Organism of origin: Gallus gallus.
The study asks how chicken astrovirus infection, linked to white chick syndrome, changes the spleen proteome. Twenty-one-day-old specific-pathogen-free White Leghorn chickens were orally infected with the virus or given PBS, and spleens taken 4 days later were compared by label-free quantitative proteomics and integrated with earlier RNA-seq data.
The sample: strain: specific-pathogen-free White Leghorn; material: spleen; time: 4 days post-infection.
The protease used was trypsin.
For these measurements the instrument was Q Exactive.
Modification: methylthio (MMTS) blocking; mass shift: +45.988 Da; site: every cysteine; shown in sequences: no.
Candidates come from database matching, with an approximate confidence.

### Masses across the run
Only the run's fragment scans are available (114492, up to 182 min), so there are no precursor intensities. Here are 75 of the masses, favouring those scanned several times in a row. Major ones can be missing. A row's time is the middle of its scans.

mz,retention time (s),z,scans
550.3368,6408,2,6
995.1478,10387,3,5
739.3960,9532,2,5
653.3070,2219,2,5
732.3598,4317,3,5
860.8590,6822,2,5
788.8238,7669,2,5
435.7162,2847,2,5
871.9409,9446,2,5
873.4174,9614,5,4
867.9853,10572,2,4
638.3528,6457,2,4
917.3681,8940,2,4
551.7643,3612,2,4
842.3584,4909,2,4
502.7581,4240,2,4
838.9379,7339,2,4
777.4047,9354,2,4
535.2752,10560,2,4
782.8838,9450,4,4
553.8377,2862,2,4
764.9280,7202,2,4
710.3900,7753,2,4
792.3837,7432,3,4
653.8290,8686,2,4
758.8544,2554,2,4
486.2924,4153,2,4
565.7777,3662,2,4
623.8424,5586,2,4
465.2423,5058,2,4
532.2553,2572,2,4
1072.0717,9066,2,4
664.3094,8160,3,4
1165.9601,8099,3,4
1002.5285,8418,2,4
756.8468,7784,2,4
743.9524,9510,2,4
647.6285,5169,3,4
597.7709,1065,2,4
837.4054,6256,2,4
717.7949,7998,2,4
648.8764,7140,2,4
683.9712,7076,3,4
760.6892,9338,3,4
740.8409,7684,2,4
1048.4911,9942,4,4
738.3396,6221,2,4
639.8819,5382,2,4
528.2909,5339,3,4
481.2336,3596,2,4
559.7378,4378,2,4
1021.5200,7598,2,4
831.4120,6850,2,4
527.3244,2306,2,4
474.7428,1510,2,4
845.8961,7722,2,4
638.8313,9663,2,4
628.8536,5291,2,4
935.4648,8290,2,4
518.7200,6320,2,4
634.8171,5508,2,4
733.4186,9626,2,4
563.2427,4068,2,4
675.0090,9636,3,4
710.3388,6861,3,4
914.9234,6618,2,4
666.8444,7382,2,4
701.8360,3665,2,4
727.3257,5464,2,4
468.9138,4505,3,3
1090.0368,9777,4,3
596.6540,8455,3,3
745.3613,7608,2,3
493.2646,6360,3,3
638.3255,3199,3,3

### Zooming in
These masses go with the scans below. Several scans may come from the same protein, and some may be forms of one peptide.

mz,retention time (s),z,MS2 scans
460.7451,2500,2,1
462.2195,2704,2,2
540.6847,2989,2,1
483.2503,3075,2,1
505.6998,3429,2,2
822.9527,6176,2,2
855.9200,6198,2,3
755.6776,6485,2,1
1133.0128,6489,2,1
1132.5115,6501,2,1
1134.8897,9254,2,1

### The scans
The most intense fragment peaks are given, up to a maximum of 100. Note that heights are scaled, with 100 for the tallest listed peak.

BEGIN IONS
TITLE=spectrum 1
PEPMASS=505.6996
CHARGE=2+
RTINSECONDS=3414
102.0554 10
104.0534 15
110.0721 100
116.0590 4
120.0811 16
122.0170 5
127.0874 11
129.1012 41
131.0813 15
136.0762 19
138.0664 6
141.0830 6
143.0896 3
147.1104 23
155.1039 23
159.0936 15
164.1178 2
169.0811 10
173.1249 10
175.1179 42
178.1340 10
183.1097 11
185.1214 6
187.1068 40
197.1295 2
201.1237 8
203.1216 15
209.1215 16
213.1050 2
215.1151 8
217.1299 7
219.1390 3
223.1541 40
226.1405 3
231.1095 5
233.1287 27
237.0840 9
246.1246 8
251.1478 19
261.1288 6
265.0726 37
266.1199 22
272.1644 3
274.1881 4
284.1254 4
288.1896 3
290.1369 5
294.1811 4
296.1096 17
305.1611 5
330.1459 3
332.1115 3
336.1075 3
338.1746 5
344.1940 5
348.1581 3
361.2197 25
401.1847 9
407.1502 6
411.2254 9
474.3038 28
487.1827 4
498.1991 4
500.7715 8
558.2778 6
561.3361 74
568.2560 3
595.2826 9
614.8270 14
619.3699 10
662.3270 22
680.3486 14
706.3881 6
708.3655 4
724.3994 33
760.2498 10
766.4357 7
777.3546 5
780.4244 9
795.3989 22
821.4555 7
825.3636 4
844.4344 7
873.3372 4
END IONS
Assignments: 147.1104 -> y1, 296.1096 -> y2, 760.2498 -> y6, 873.3372 -> y7, 251.1478 -> b2, 487.1827 -> b4, 129.1012 -> y1-H2O, 223.1541 -> a2, 102.0554 -> imm. E, 110.0721 -> imm. H
Sequence: HISCVECK
P(correct): 0.99
Probably mixed in: EGPYSISVR, charge 2, m/z 504.26; its peaks: 175.1179 -> y1, 274.1881 -> y2, 284.1254 -> b3, 361.2197 -> y3, 474.3038 -> y4, 561.3361 -> y5, 724.3994 -> y6, 821.4555 -> y7

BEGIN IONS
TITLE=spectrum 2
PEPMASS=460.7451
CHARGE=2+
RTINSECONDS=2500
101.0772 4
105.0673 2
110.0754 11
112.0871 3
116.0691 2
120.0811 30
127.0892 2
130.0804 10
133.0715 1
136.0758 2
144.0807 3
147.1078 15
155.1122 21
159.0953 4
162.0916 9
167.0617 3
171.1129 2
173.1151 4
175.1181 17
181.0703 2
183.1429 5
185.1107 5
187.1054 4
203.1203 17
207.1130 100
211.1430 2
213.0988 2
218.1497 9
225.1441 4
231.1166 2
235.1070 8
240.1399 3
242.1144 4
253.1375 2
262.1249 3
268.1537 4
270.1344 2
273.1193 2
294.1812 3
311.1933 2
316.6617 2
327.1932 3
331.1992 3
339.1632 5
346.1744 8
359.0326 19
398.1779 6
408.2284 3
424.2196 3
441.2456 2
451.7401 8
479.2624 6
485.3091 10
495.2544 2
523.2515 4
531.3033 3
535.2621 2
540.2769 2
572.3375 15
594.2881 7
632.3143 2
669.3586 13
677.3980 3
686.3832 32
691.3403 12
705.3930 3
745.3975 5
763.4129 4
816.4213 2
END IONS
Assignments: 218.1497 -> y2, 485.3091 -> y5, 572.3375 -> y6, 686.3832 -> y7, 235.1070 -> b2, 669.3586 -> y7-NH3, 816.4213 -> y8-NH3, 408.2284 -> y8-H2O^2, 207.1130 -> a2, 451.7401 -> parent-H2O^2, 211.1430 -> int PL, 242.1144 -> int SGP, 120.0811 -> imm. F
Sequence: SFNSGPLAK
P(correct): 0.95

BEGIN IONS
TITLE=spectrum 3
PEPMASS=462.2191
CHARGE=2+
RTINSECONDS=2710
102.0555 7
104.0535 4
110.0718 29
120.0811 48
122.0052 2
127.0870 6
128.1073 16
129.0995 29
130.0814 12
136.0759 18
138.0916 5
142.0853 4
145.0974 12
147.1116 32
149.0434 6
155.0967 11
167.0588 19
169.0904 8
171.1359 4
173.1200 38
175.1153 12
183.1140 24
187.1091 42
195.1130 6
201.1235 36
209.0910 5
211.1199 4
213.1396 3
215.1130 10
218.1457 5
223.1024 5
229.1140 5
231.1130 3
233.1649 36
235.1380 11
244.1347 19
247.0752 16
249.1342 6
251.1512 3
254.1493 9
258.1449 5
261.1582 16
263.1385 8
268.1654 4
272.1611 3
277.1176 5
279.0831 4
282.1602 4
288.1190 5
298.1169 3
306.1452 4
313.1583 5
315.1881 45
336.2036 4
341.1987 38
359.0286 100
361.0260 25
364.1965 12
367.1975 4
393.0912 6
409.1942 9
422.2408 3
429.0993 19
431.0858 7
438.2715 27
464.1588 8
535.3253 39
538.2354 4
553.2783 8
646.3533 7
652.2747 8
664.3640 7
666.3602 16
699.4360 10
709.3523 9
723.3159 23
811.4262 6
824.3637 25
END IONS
Assignments: 147.1116 -> y1, 409.1942 -> y3, 538.2354 -> y4, 652.2747 -> y5, 723.3159 -> y6, 824.3637 -> y7, 201.1235 -> b2, 272.1611 -> b3, 183.1140 -> b2-H2O, 254.1493 -> b3-H2O, 102.0555 -> imm. E
Sequence: VTANECIK
P(correct): 0.99

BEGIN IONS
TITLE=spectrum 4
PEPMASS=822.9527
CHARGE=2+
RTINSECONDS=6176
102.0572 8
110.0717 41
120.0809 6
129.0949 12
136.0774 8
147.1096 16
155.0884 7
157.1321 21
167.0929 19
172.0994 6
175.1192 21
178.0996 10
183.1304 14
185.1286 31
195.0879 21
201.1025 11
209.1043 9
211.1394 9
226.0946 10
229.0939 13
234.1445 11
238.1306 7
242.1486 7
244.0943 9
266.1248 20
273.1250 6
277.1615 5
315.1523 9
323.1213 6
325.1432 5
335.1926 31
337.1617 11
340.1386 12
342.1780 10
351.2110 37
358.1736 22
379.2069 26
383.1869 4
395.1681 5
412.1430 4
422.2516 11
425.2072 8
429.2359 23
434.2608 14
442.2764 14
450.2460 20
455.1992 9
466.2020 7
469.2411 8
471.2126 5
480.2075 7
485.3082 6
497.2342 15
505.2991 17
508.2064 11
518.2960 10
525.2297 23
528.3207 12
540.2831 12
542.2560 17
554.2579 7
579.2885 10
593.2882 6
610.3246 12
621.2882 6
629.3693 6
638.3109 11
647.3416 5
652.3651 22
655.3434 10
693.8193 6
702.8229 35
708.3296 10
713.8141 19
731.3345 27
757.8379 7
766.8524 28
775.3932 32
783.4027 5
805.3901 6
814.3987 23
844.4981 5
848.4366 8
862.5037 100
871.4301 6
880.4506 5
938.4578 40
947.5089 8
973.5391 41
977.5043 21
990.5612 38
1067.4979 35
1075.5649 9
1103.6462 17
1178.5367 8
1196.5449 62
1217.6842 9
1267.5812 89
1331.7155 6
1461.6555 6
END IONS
Assignments: 234.1445 -> y2, 335.1926 -> y3, 434.2608 -> y4, 505.2991 -> y5, 652.3651 -> y6, 862.5037 -> y8, 990.5612 -> y9, 1103.6462 -> y10, 1217.6842 -> y11, 185.1286 -> b2, 542.2560 -> b5, 655.3434 -> b6, 783.4027 -> b7, 880.4506 -> b8, 844.4981 -> y8-H2O, 973.5391 -> y9-NH3, 525.2297 -> b5-NH3, 638.3109 -> b6-NH3, 157.1321 -> a2, 342.1780 -> int NNI, 528.3207 -> int PIFAV, 629.3693 -> int PIFAVT, 120.0809 -> imm. F
Sequence: LAENNIQPIFAVTSK
P(correct): 0.99
Probably mixed in: IAGHAEEYGAETLER, charge 2, m/z 823.39; its peaks: 175.1192 -> y1, 242.1486 -> b3, 379.2069 -> b4, 450.2460 -> b5, 518.2960 -> y4, 579.2885 -> b6, 708.3296 -> b7, 775.3932 -> y7, 938.4578 -> y8, 1067.4979 -> y9, 1196.5449 -> y10, 1267.5812 -> y11, 1461.6555 -> y13

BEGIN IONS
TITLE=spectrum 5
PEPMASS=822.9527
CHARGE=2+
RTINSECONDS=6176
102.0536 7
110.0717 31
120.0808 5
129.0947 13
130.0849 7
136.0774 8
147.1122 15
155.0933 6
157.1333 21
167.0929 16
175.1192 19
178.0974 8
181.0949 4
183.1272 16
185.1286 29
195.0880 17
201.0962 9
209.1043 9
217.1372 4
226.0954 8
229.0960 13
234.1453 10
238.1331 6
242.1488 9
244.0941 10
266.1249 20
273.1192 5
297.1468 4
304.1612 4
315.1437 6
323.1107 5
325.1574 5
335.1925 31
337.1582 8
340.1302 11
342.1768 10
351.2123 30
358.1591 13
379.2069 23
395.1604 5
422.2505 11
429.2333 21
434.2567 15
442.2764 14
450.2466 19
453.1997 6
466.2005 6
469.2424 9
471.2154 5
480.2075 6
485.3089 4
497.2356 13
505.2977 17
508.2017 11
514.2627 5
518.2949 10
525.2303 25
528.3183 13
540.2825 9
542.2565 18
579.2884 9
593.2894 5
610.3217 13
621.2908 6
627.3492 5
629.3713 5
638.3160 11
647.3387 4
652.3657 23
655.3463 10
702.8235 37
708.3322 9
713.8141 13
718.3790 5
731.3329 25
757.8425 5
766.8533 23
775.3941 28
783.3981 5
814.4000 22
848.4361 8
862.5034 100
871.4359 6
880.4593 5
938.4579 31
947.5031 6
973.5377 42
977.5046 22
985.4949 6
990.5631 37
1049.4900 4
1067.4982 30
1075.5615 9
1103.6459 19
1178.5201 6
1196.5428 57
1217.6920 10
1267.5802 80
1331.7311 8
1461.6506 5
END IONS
The same precursor as scan 4 and at about the same time. Recurring here: that scan's y3, y4, y5, y6, y8, y9, y10 and y11.
Assignments: 147.1122 -> y1, 234.1453 -> y2, 335.1925 -> y3, 434.2567 -> y4, 505.2977 -> y5, 652.3657 -> y6, 862.5034 -> y8, 990.5631 -> y9, 1103.6459 -> y10, 1217.6920 -> y11, 1331.7311 -> y12, 185.1286 -> b2, 542.2565 -> b5, 655.3463 -> b6, 783.3981 -> b7, 880.4593 -> b8, 130.0849 -> y1-NH3, 973.5377 -> y9-NH3, 525.2303 -> b5-NH3, 638.3160 -> b6-NH3, 157.1333 -> a2, 514.2627 -> a5, 627.3492 -> a6, 342.1768 -> int NNI, 528.3183 -> int PIFAV, 102.0536 -> imm. E, 120.0808 -> imm. F
Sequence: LAENNIQPIFAVTSK
P(correct): 0.99
Probably mixed in: IAGHAEEYGAETLER, charge 2, m/z 823.39; its peaks: 175.1192 -> y1, 242.1488 -> b3, 304.1612 -> y2, 379.2069 -> b4, 450.2466 -> b5, 518.2949 -> y4, 579.2884 -> b6, 647.3387 -> y5, 708.3322 -> b7, 775.3941 -> y7, 938.4579 -> y8, 1067.4982 -> y9, 1196.5428 -> y10, 1267.5802 -> y11, 1461.6506 -> y13

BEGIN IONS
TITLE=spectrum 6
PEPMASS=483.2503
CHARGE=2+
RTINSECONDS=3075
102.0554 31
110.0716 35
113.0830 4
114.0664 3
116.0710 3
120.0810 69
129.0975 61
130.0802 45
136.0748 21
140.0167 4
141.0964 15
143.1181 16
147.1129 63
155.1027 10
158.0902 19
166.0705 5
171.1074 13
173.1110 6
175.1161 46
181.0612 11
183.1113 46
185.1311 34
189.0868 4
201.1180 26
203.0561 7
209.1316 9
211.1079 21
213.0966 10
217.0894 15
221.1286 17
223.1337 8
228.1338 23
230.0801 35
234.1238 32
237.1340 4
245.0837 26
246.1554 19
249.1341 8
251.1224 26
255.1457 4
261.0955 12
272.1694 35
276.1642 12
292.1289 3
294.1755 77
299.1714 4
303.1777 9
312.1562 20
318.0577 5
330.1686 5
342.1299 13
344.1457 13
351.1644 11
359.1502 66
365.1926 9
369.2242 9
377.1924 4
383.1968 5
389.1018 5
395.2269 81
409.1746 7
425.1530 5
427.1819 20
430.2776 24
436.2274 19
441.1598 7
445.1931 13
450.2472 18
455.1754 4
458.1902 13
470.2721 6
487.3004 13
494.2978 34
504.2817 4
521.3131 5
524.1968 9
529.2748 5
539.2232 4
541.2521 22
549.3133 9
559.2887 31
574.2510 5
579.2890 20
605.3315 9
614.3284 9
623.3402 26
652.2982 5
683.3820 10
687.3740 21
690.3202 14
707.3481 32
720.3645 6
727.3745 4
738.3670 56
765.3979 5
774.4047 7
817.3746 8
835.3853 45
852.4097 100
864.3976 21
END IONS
Assignments: 147.1129 -> y1, 395.2269 -> y3, 494.2978 -> y4, 623.3402 -> y5, 738.3670 -> y6, 852.4097 -> y7, 228.1338 -> b2, 605.3315 -> y5-H2O, 835.3853 -> y7-NH3, 211.1079 -> b2-NH3, 455.1754 -> b4-NH3, 312.1562 -> int EVT-H2O, 330.1686 -> int EVT, 344.1457 -> int DEV, 445.1931 -> int DEVT, 458.1902 -> int NDEV, 102.0554 -> imm. E, 120.0810 -> imm. F
Sequence: INDEVTFK
P(correct): 0.99

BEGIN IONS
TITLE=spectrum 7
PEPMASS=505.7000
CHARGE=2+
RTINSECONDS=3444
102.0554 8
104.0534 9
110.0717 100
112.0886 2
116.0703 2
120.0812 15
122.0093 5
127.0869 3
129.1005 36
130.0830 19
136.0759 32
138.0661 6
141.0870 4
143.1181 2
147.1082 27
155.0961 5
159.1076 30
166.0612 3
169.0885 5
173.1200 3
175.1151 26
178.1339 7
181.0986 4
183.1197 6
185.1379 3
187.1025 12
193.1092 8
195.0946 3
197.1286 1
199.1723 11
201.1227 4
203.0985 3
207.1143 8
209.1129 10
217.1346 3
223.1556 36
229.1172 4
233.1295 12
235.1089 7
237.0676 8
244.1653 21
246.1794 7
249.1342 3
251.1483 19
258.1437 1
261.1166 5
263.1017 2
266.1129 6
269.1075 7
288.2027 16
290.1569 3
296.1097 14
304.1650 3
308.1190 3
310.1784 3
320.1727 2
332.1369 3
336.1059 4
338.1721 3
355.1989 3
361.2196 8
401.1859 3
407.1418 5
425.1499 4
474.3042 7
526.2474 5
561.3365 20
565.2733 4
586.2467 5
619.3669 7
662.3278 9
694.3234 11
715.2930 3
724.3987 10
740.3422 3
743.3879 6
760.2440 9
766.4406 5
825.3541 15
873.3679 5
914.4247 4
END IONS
The same precursor as scan 1. The peaks in common include scan 1's b2, y2 and y6.
Assignments: 296.1097 -> y2, 425.1499 -> y3, 760.2440 -> y6, 251.1483 -> b2, 586.2467 -> b5, 715.2930 -> b6, 129.1005 -> y1-H2O, 407.1418 -> y3-H2O, 320.1727 -> b3-H2O, 223.1556 -> a2, 336.1059 -> int SCV, 102.0554 -> imm. E, 110.0717 -> imm. H
Sequence: HISCVECK
P(correct): 0.90
Probably mixed in: EGPYSISVR, charge 2, m/z 504.26; its peaks: 361.2196 -> y3, 474.3042 -> y4, 561.3365 -> y5, 724.3987 -> y6

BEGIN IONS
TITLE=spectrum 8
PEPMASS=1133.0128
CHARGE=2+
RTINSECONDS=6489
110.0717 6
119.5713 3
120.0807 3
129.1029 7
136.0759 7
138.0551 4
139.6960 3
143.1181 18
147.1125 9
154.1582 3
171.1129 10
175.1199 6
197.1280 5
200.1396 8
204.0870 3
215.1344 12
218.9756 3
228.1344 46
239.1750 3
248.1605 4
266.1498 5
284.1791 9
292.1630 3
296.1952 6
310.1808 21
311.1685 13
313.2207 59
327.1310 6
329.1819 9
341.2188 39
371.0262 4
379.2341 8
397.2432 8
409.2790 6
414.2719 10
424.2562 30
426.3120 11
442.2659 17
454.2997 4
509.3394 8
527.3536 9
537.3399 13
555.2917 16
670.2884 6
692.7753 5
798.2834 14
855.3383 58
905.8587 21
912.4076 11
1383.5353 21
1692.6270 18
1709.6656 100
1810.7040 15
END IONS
Assignments: 147.1125 -> y1, 310.1808 -> y2, 670.2884 -> y5, 912.4076 -> y7, 1383.5353 -> y11, 1709.6656 -> y14, 855.3383 -> y14^2, 1810.7040 -> y15, 905.8587 -> y15^2, 171.1129 -> b2, 228.1344 -> b3, 341.2188 -> b4, 454.2997 -> b5, 129.1029 -> y1-H2O, 292.1630 -> y2-H2O, 1692.6270 -> y14-NH3, 537.3399 -> b6-H2O, 143.1181 -> a2, 200.1396 -> a3, 313.2207 -> a4, 327.1310 -> int PND, 110.0717 -> imm. H, 136.0759 -> imm. Y
Sequence: LGGILTPNDGQCHLEDNMYK isolated at M+1
P(correct): 0.99

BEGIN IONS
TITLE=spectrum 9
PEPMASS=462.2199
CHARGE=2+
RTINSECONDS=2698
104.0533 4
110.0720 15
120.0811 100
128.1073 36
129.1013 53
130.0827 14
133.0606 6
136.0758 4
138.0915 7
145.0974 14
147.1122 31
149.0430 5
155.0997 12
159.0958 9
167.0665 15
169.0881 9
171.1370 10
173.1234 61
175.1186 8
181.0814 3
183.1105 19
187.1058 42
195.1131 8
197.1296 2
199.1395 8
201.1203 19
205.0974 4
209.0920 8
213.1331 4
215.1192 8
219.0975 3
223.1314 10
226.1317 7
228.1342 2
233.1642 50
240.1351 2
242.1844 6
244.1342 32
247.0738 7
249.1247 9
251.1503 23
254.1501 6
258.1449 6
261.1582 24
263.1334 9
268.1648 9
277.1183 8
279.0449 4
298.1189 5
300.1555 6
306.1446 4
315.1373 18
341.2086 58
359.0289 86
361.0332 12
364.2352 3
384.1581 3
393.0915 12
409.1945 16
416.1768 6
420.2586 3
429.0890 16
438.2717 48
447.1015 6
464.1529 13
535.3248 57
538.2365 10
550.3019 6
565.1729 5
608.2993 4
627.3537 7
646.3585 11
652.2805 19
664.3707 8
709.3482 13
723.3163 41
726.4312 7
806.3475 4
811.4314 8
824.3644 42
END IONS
The same precursor as scan 3 and at about the same time. Shared peaks include scan 3's b2, y1, y3, y4, y5, y6 and y7.
Assignments: 147.1122 -> y1, 409.1945 -> y3, 538.2365 -> y4, 652.2805 -> y5, 723.3163 -> y6, 824.3644 -> y7, 201.1203 -> b2, 129.1013 -> y1-H2O, 242.1844 -> y2-H2O, 806.3475 -> y7-H2O, 183.1105 -> b2-H2O, 254.1501 -> b3-H2O
Sequence: VTANECIK
P(correct): 0.99

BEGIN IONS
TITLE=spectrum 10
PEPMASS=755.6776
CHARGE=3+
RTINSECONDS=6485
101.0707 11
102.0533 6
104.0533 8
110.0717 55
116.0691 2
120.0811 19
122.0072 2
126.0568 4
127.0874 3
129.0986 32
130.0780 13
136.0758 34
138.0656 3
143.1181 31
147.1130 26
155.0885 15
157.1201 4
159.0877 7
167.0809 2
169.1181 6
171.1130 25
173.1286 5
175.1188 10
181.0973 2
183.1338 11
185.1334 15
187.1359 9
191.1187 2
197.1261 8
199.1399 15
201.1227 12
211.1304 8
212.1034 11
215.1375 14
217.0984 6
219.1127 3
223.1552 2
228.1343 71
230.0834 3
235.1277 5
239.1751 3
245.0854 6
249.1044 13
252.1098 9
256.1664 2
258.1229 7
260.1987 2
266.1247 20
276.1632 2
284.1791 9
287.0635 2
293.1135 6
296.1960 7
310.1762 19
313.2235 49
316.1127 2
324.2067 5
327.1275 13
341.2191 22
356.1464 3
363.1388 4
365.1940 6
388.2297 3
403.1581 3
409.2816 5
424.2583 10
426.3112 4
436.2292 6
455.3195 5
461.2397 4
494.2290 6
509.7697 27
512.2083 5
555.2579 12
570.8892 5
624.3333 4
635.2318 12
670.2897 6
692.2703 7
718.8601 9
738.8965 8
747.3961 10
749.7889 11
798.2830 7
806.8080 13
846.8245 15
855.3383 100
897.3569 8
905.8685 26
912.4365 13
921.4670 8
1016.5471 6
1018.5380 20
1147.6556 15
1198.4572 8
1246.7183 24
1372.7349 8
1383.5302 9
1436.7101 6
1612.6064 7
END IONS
Assignments: 147.1130 -> y1, 310.1762 -> y2, 555.2579 -> y4, 670.2897 -> y5, 1198.4572 -> y9, 1383.5302 -> y11, 692.2703 -> y11^2, 749.7889 -> y12^2, 1612.6064 -> y13, 806.8080 -> y13^2, 855.3383 -> y14^2, 905.8685 -> y15^2, 171.1130 -> b2, 228.1343 -> b3, 341.2191 -> b4, 327.1275 -> y5-NH3^2, 846.8245 -> y14-NH3^2, 897.3569 -> y15-NH3^2, 921.4670 -> b10-NH3, 143.1181 -> a2, 313.2235 -> a4, 197.1261 -> int LT-H2O, 212.1034 -> int PN, 215.1375 -> int LT, 287.0635 -> int CH, 512.2083 -> int PNDGQ, 101.0707 -> imm. Q, 102.0533 -> imm. E, 104.0533 -> imm. M, 110.0717 -> imm. H, 136.0758 -> imm. Y
Sequence: LGGILTPNDGQCHLEDNMYK isolated at M+1
P(correct): 0.99

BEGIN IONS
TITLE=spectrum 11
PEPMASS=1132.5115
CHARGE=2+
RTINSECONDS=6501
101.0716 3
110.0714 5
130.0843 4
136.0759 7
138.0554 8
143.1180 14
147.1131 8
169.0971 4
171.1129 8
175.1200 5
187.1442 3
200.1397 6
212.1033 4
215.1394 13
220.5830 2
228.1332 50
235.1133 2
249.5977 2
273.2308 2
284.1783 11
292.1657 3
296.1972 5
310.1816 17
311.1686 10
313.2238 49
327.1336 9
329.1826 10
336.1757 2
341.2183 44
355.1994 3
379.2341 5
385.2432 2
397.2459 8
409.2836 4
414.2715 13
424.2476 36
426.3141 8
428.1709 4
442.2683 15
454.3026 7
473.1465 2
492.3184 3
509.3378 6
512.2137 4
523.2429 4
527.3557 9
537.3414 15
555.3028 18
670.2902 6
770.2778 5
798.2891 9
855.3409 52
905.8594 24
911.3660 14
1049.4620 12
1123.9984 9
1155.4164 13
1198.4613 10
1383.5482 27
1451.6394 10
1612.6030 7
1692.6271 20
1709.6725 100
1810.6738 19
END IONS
Assignments: 147.1131 -> y1, 310.1816 -> y2, 670.2902 -> y5, 1049.4620 -> y8, 1198.4613 -> y9, 1383.5482 -> y11, 1612.6030 -> y13, 1709.6725 -> y14, 855.3409 -> y14^2, 905.8594 -> y15^2, 171.1129 -> b2, 228.1332 -> b3, 341.2183 -> b4, 454.3026 -> b5, 130.0843 -> y1-NH3, 292.1657 -> y2-H2O, 798.2891 -> y13-NH3^2, 1692.6271 -> y14-NH3, 537.3414 -> b6-H2O, 143.1180 -> a2, 200.1397 -> a3, 313.2238 -> a4, 1123.9984 -> parent-NH3^2, 187.1442 -> int LT-CO, 212.1033 -> int PN, 215.1394 -> int LT, 385.2432 -> int GILT, 512.2137 -> int PNDGQ, 101.0716 -> imm. Q, 110.0714 -> imm. H, 136.0759 -> imm. Y
Sequence: LGGILTPNDGQCHLEDNMYK
P(correct): 0.99

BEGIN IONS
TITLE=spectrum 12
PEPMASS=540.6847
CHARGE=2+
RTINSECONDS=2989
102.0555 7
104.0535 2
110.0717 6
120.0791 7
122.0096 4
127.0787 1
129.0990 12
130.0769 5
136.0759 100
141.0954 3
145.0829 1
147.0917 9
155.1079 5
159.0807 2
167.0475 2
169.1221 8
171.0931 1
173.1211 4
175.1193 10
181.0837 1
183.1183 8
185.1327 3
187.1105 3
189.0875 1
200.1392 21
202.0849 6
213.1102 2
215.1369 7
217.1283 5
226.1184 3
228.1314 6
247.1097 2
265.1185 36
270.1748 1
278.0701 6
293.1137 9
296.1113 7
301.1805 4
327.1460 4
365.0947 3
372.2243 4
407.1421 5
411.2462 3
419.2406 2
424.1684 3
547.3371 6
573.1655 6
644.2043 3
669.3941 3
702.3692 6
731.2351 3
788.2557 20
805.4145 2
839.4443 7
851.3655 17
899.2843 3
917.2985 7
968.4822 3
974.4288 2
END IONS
Assignments: 296.1113 -> y2, 424.1684 -> y3, 573.1655 -> y4, 644.2043 -> y5, 731.2351 -> y6, 788.2557 -> y7, 917.2985 -> y8, 293.1137 -> b2, 407.1421 -> y3-NH3, 899.2843 -> y8-H2O, 265.1185 -> a2, 365.0947 -> int GSAC, 102.0555 -> imm. E, 136.0759 -> imm. Y
Sequence: YEGSACQCK
P(correct): 0.99

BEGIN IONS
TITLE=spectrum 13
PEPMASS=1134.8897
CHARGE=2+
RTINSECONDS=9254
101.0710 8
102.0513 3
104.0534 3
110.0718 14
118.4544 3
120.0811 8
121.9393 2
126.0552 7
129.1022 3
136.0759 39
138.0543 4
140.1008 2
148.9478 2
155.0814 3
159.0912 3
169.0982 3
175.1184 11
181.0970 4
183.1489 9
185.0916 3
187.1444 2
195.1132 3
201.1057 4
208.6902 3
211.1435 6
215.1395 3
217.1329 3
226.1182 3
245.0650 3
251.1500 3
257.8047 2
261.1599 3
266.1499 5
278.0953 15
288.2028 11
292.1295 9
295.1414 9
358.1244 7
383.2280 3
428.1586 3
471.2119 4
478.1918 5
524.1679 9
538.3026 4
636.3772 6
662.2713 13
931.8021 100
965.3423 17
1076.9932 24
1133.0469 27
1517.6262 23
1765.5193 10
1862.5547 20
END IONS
Assignments: 175.1184 -> y1, 478.1918 -> y4, 662.2713 -> y6, 965.3423 -> y9, 1765.5193 -> y15, 931.8021 -> y16^2, 155.0814 -> int PG, 185.0916 -> int PS, 195.1132 -> int PP, 226.1182 -> int QP, 292.1295 -> int YQ, 101.0710 -> imm. Q, 120.0811 -> imm. F, 136.0759 -> imm. Y
Sequence: GGYQPPFCEECPGCPSPCGR isolated at M+1
P(correct): 0.80
Other possibilities: something unlisted (prob. 0.20)

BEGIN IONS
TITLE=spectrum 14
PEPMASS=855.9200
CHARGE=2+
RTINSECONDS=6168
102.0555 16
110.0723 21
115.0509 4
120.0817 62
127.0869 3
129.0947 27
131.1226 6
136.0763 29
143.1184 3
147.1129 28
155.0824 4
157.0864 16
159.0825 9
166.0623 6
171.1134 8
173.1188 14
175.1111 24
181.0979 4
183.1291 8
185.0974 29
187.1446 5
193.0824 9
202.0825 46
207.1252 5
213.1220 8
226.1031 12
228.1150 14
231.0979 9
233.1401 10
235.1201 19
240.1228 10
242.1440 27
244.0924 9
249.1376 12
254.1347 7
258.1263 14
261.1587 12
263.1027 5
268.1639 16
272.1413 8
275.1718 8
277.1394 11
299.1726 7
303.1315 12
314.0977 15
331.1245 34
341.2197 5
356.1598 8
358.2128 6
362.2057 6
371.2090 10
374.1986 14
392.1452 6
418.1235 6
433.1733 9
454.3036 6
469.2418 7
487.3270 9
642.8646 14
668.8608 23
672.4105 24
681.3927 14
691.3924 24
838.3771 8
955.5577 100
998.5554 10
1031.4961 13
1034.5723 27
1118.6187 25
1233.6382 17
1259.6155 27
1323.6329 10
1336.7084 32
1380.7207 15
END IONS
Assignments: 147.1129 -> y1, 275.1718 -> y2, 487.3270 -> y4, 672.4105 -> y6, 955.5577 -> y9, 1118.6187 -> y10, 1233.6382 -> y11, 1380.7207 -> y12, 202.0825 -> b2, 331.1245 -> b3, 314.0977 -> b3-NH3, 303.1315 -> a3, 299.1726 -> int GQL, 341.2197 -> int QLV, 392.1452 -> int EFD, 469.2418 -> int PSVGQ, 102.0555 -> imm. E, 120.0817 -> imm. F, 136.0763 -> imm. Y
Sequence: SNEFDYPSVGQLVQK
P(correct): 0.99

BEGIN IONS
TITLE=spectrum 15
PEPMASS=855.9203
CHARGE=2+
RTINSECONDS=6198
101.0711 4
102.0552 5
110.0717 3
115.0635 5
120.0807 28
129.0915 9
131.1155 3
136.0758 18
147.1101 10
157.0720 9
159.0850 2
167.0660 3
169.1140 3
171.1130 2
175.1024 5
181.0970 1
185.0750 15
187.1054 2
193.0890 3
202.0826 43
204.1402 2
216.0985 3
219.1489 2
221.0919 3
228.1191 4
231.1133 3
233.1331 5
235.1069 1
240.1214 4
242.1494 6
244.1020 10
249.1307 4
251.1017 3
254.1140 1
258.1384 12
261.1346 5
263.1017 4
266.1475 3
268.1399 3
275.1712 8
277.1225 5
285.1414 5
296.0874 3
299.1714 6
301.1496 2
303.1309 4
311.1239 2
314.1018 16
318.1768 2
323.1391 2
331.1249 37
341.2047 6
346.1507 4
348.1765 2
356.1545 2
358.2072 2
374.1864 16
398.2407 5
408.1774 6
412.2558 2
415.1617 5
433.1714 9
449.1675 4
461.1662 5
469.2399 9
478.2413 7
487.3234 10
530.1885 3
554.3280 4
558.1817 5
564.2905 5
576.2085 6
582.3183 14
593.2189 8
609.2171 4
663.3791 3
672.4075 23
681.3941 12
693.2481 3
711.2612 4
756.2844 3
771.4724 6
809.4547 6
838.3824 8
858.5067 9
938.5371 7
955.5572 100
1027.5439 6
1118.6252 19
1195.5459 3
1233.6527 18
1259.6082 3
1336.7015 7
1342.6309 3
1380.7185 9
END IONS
The same precursor as scan 14. Shared peaks include that scan's y1, y2, y4, y6, y9, y10, y11 and y12.
Assignments: 147.1101 -> y1, 275.1712 -> y2, 487.3234 -> y4, 672.4075 -> y6, 771.4724 -> y7, 858.5067 -> y8, 955.5572 -> y9, 1118.6252 -> y10, 1233.6527 -> y11, 1380.7185 -> y12, 202.0826 -> b2, 331.1249 -> b3, 593.2189 -> b5, 756.2844 -> b6, 938.5371 -> y9-NH3, 314.1018 -> b3-NH3, 461.1662 -> b4-NH3, 303.1309 -> a3, 235.1069 -> int FD-CO, 242.1494 -> int QL, 263.1017 -> int FD, 299.1714 -> int GQL, 398.2407 -> int VGQL, 469.2399 -> int PSVGQ, 101.0711 -> imm. Q, 102.0552 -> imm. E, 120.0807 -> imm. F, 136.0758 -> imm. Y
Sequence: SNEFDYPSVGQLVQK
P(correct): 0.99

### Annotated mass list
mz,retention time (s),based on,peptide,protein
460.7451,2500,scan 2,SFNSGPLAK,ITGB2
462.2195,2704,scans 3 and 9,VTANECIK,ITGB2
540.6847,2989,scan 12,YEGSACQCK,ITGB2
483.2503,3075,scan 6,INDEVTFK,ITGB2
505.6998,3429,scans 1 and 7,HISCVECK,ITGB2
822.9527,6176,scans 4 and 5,LAENNIQPIFAVTSK,ITGB2
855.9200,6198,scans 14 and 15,SNEFDYPSVGQLVQK,ITGB2
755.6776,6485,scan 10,LGGILTPNDGQCHLEDNMYK isolated at M+1,ITGB2
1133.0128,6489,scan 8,LGGILTPNDGQCHLEDNMYK isolated at M+1,ITGB2
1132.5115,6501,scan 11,LGGILTPNDGQCHLEDNMYK,ITGB2
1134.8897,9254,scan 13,GGYQPPFCEECPGCPSPCGR isolated at M+1 (uncertain),"ITGB2, if the peptide is right"

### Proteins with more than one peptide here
- Scans 1, 2, 3, 4, 5, 6, 7, 8, 9, 10, 11, 12, 14 and 15: 8 peptides of Integrin beta (ITGB2, A0A8V0YJ29). These scans cover residues 307-326, 328-357, 437-444, 447-454, 599-607 and 656-672 of its 802 residues. Scan 13 may belong here too.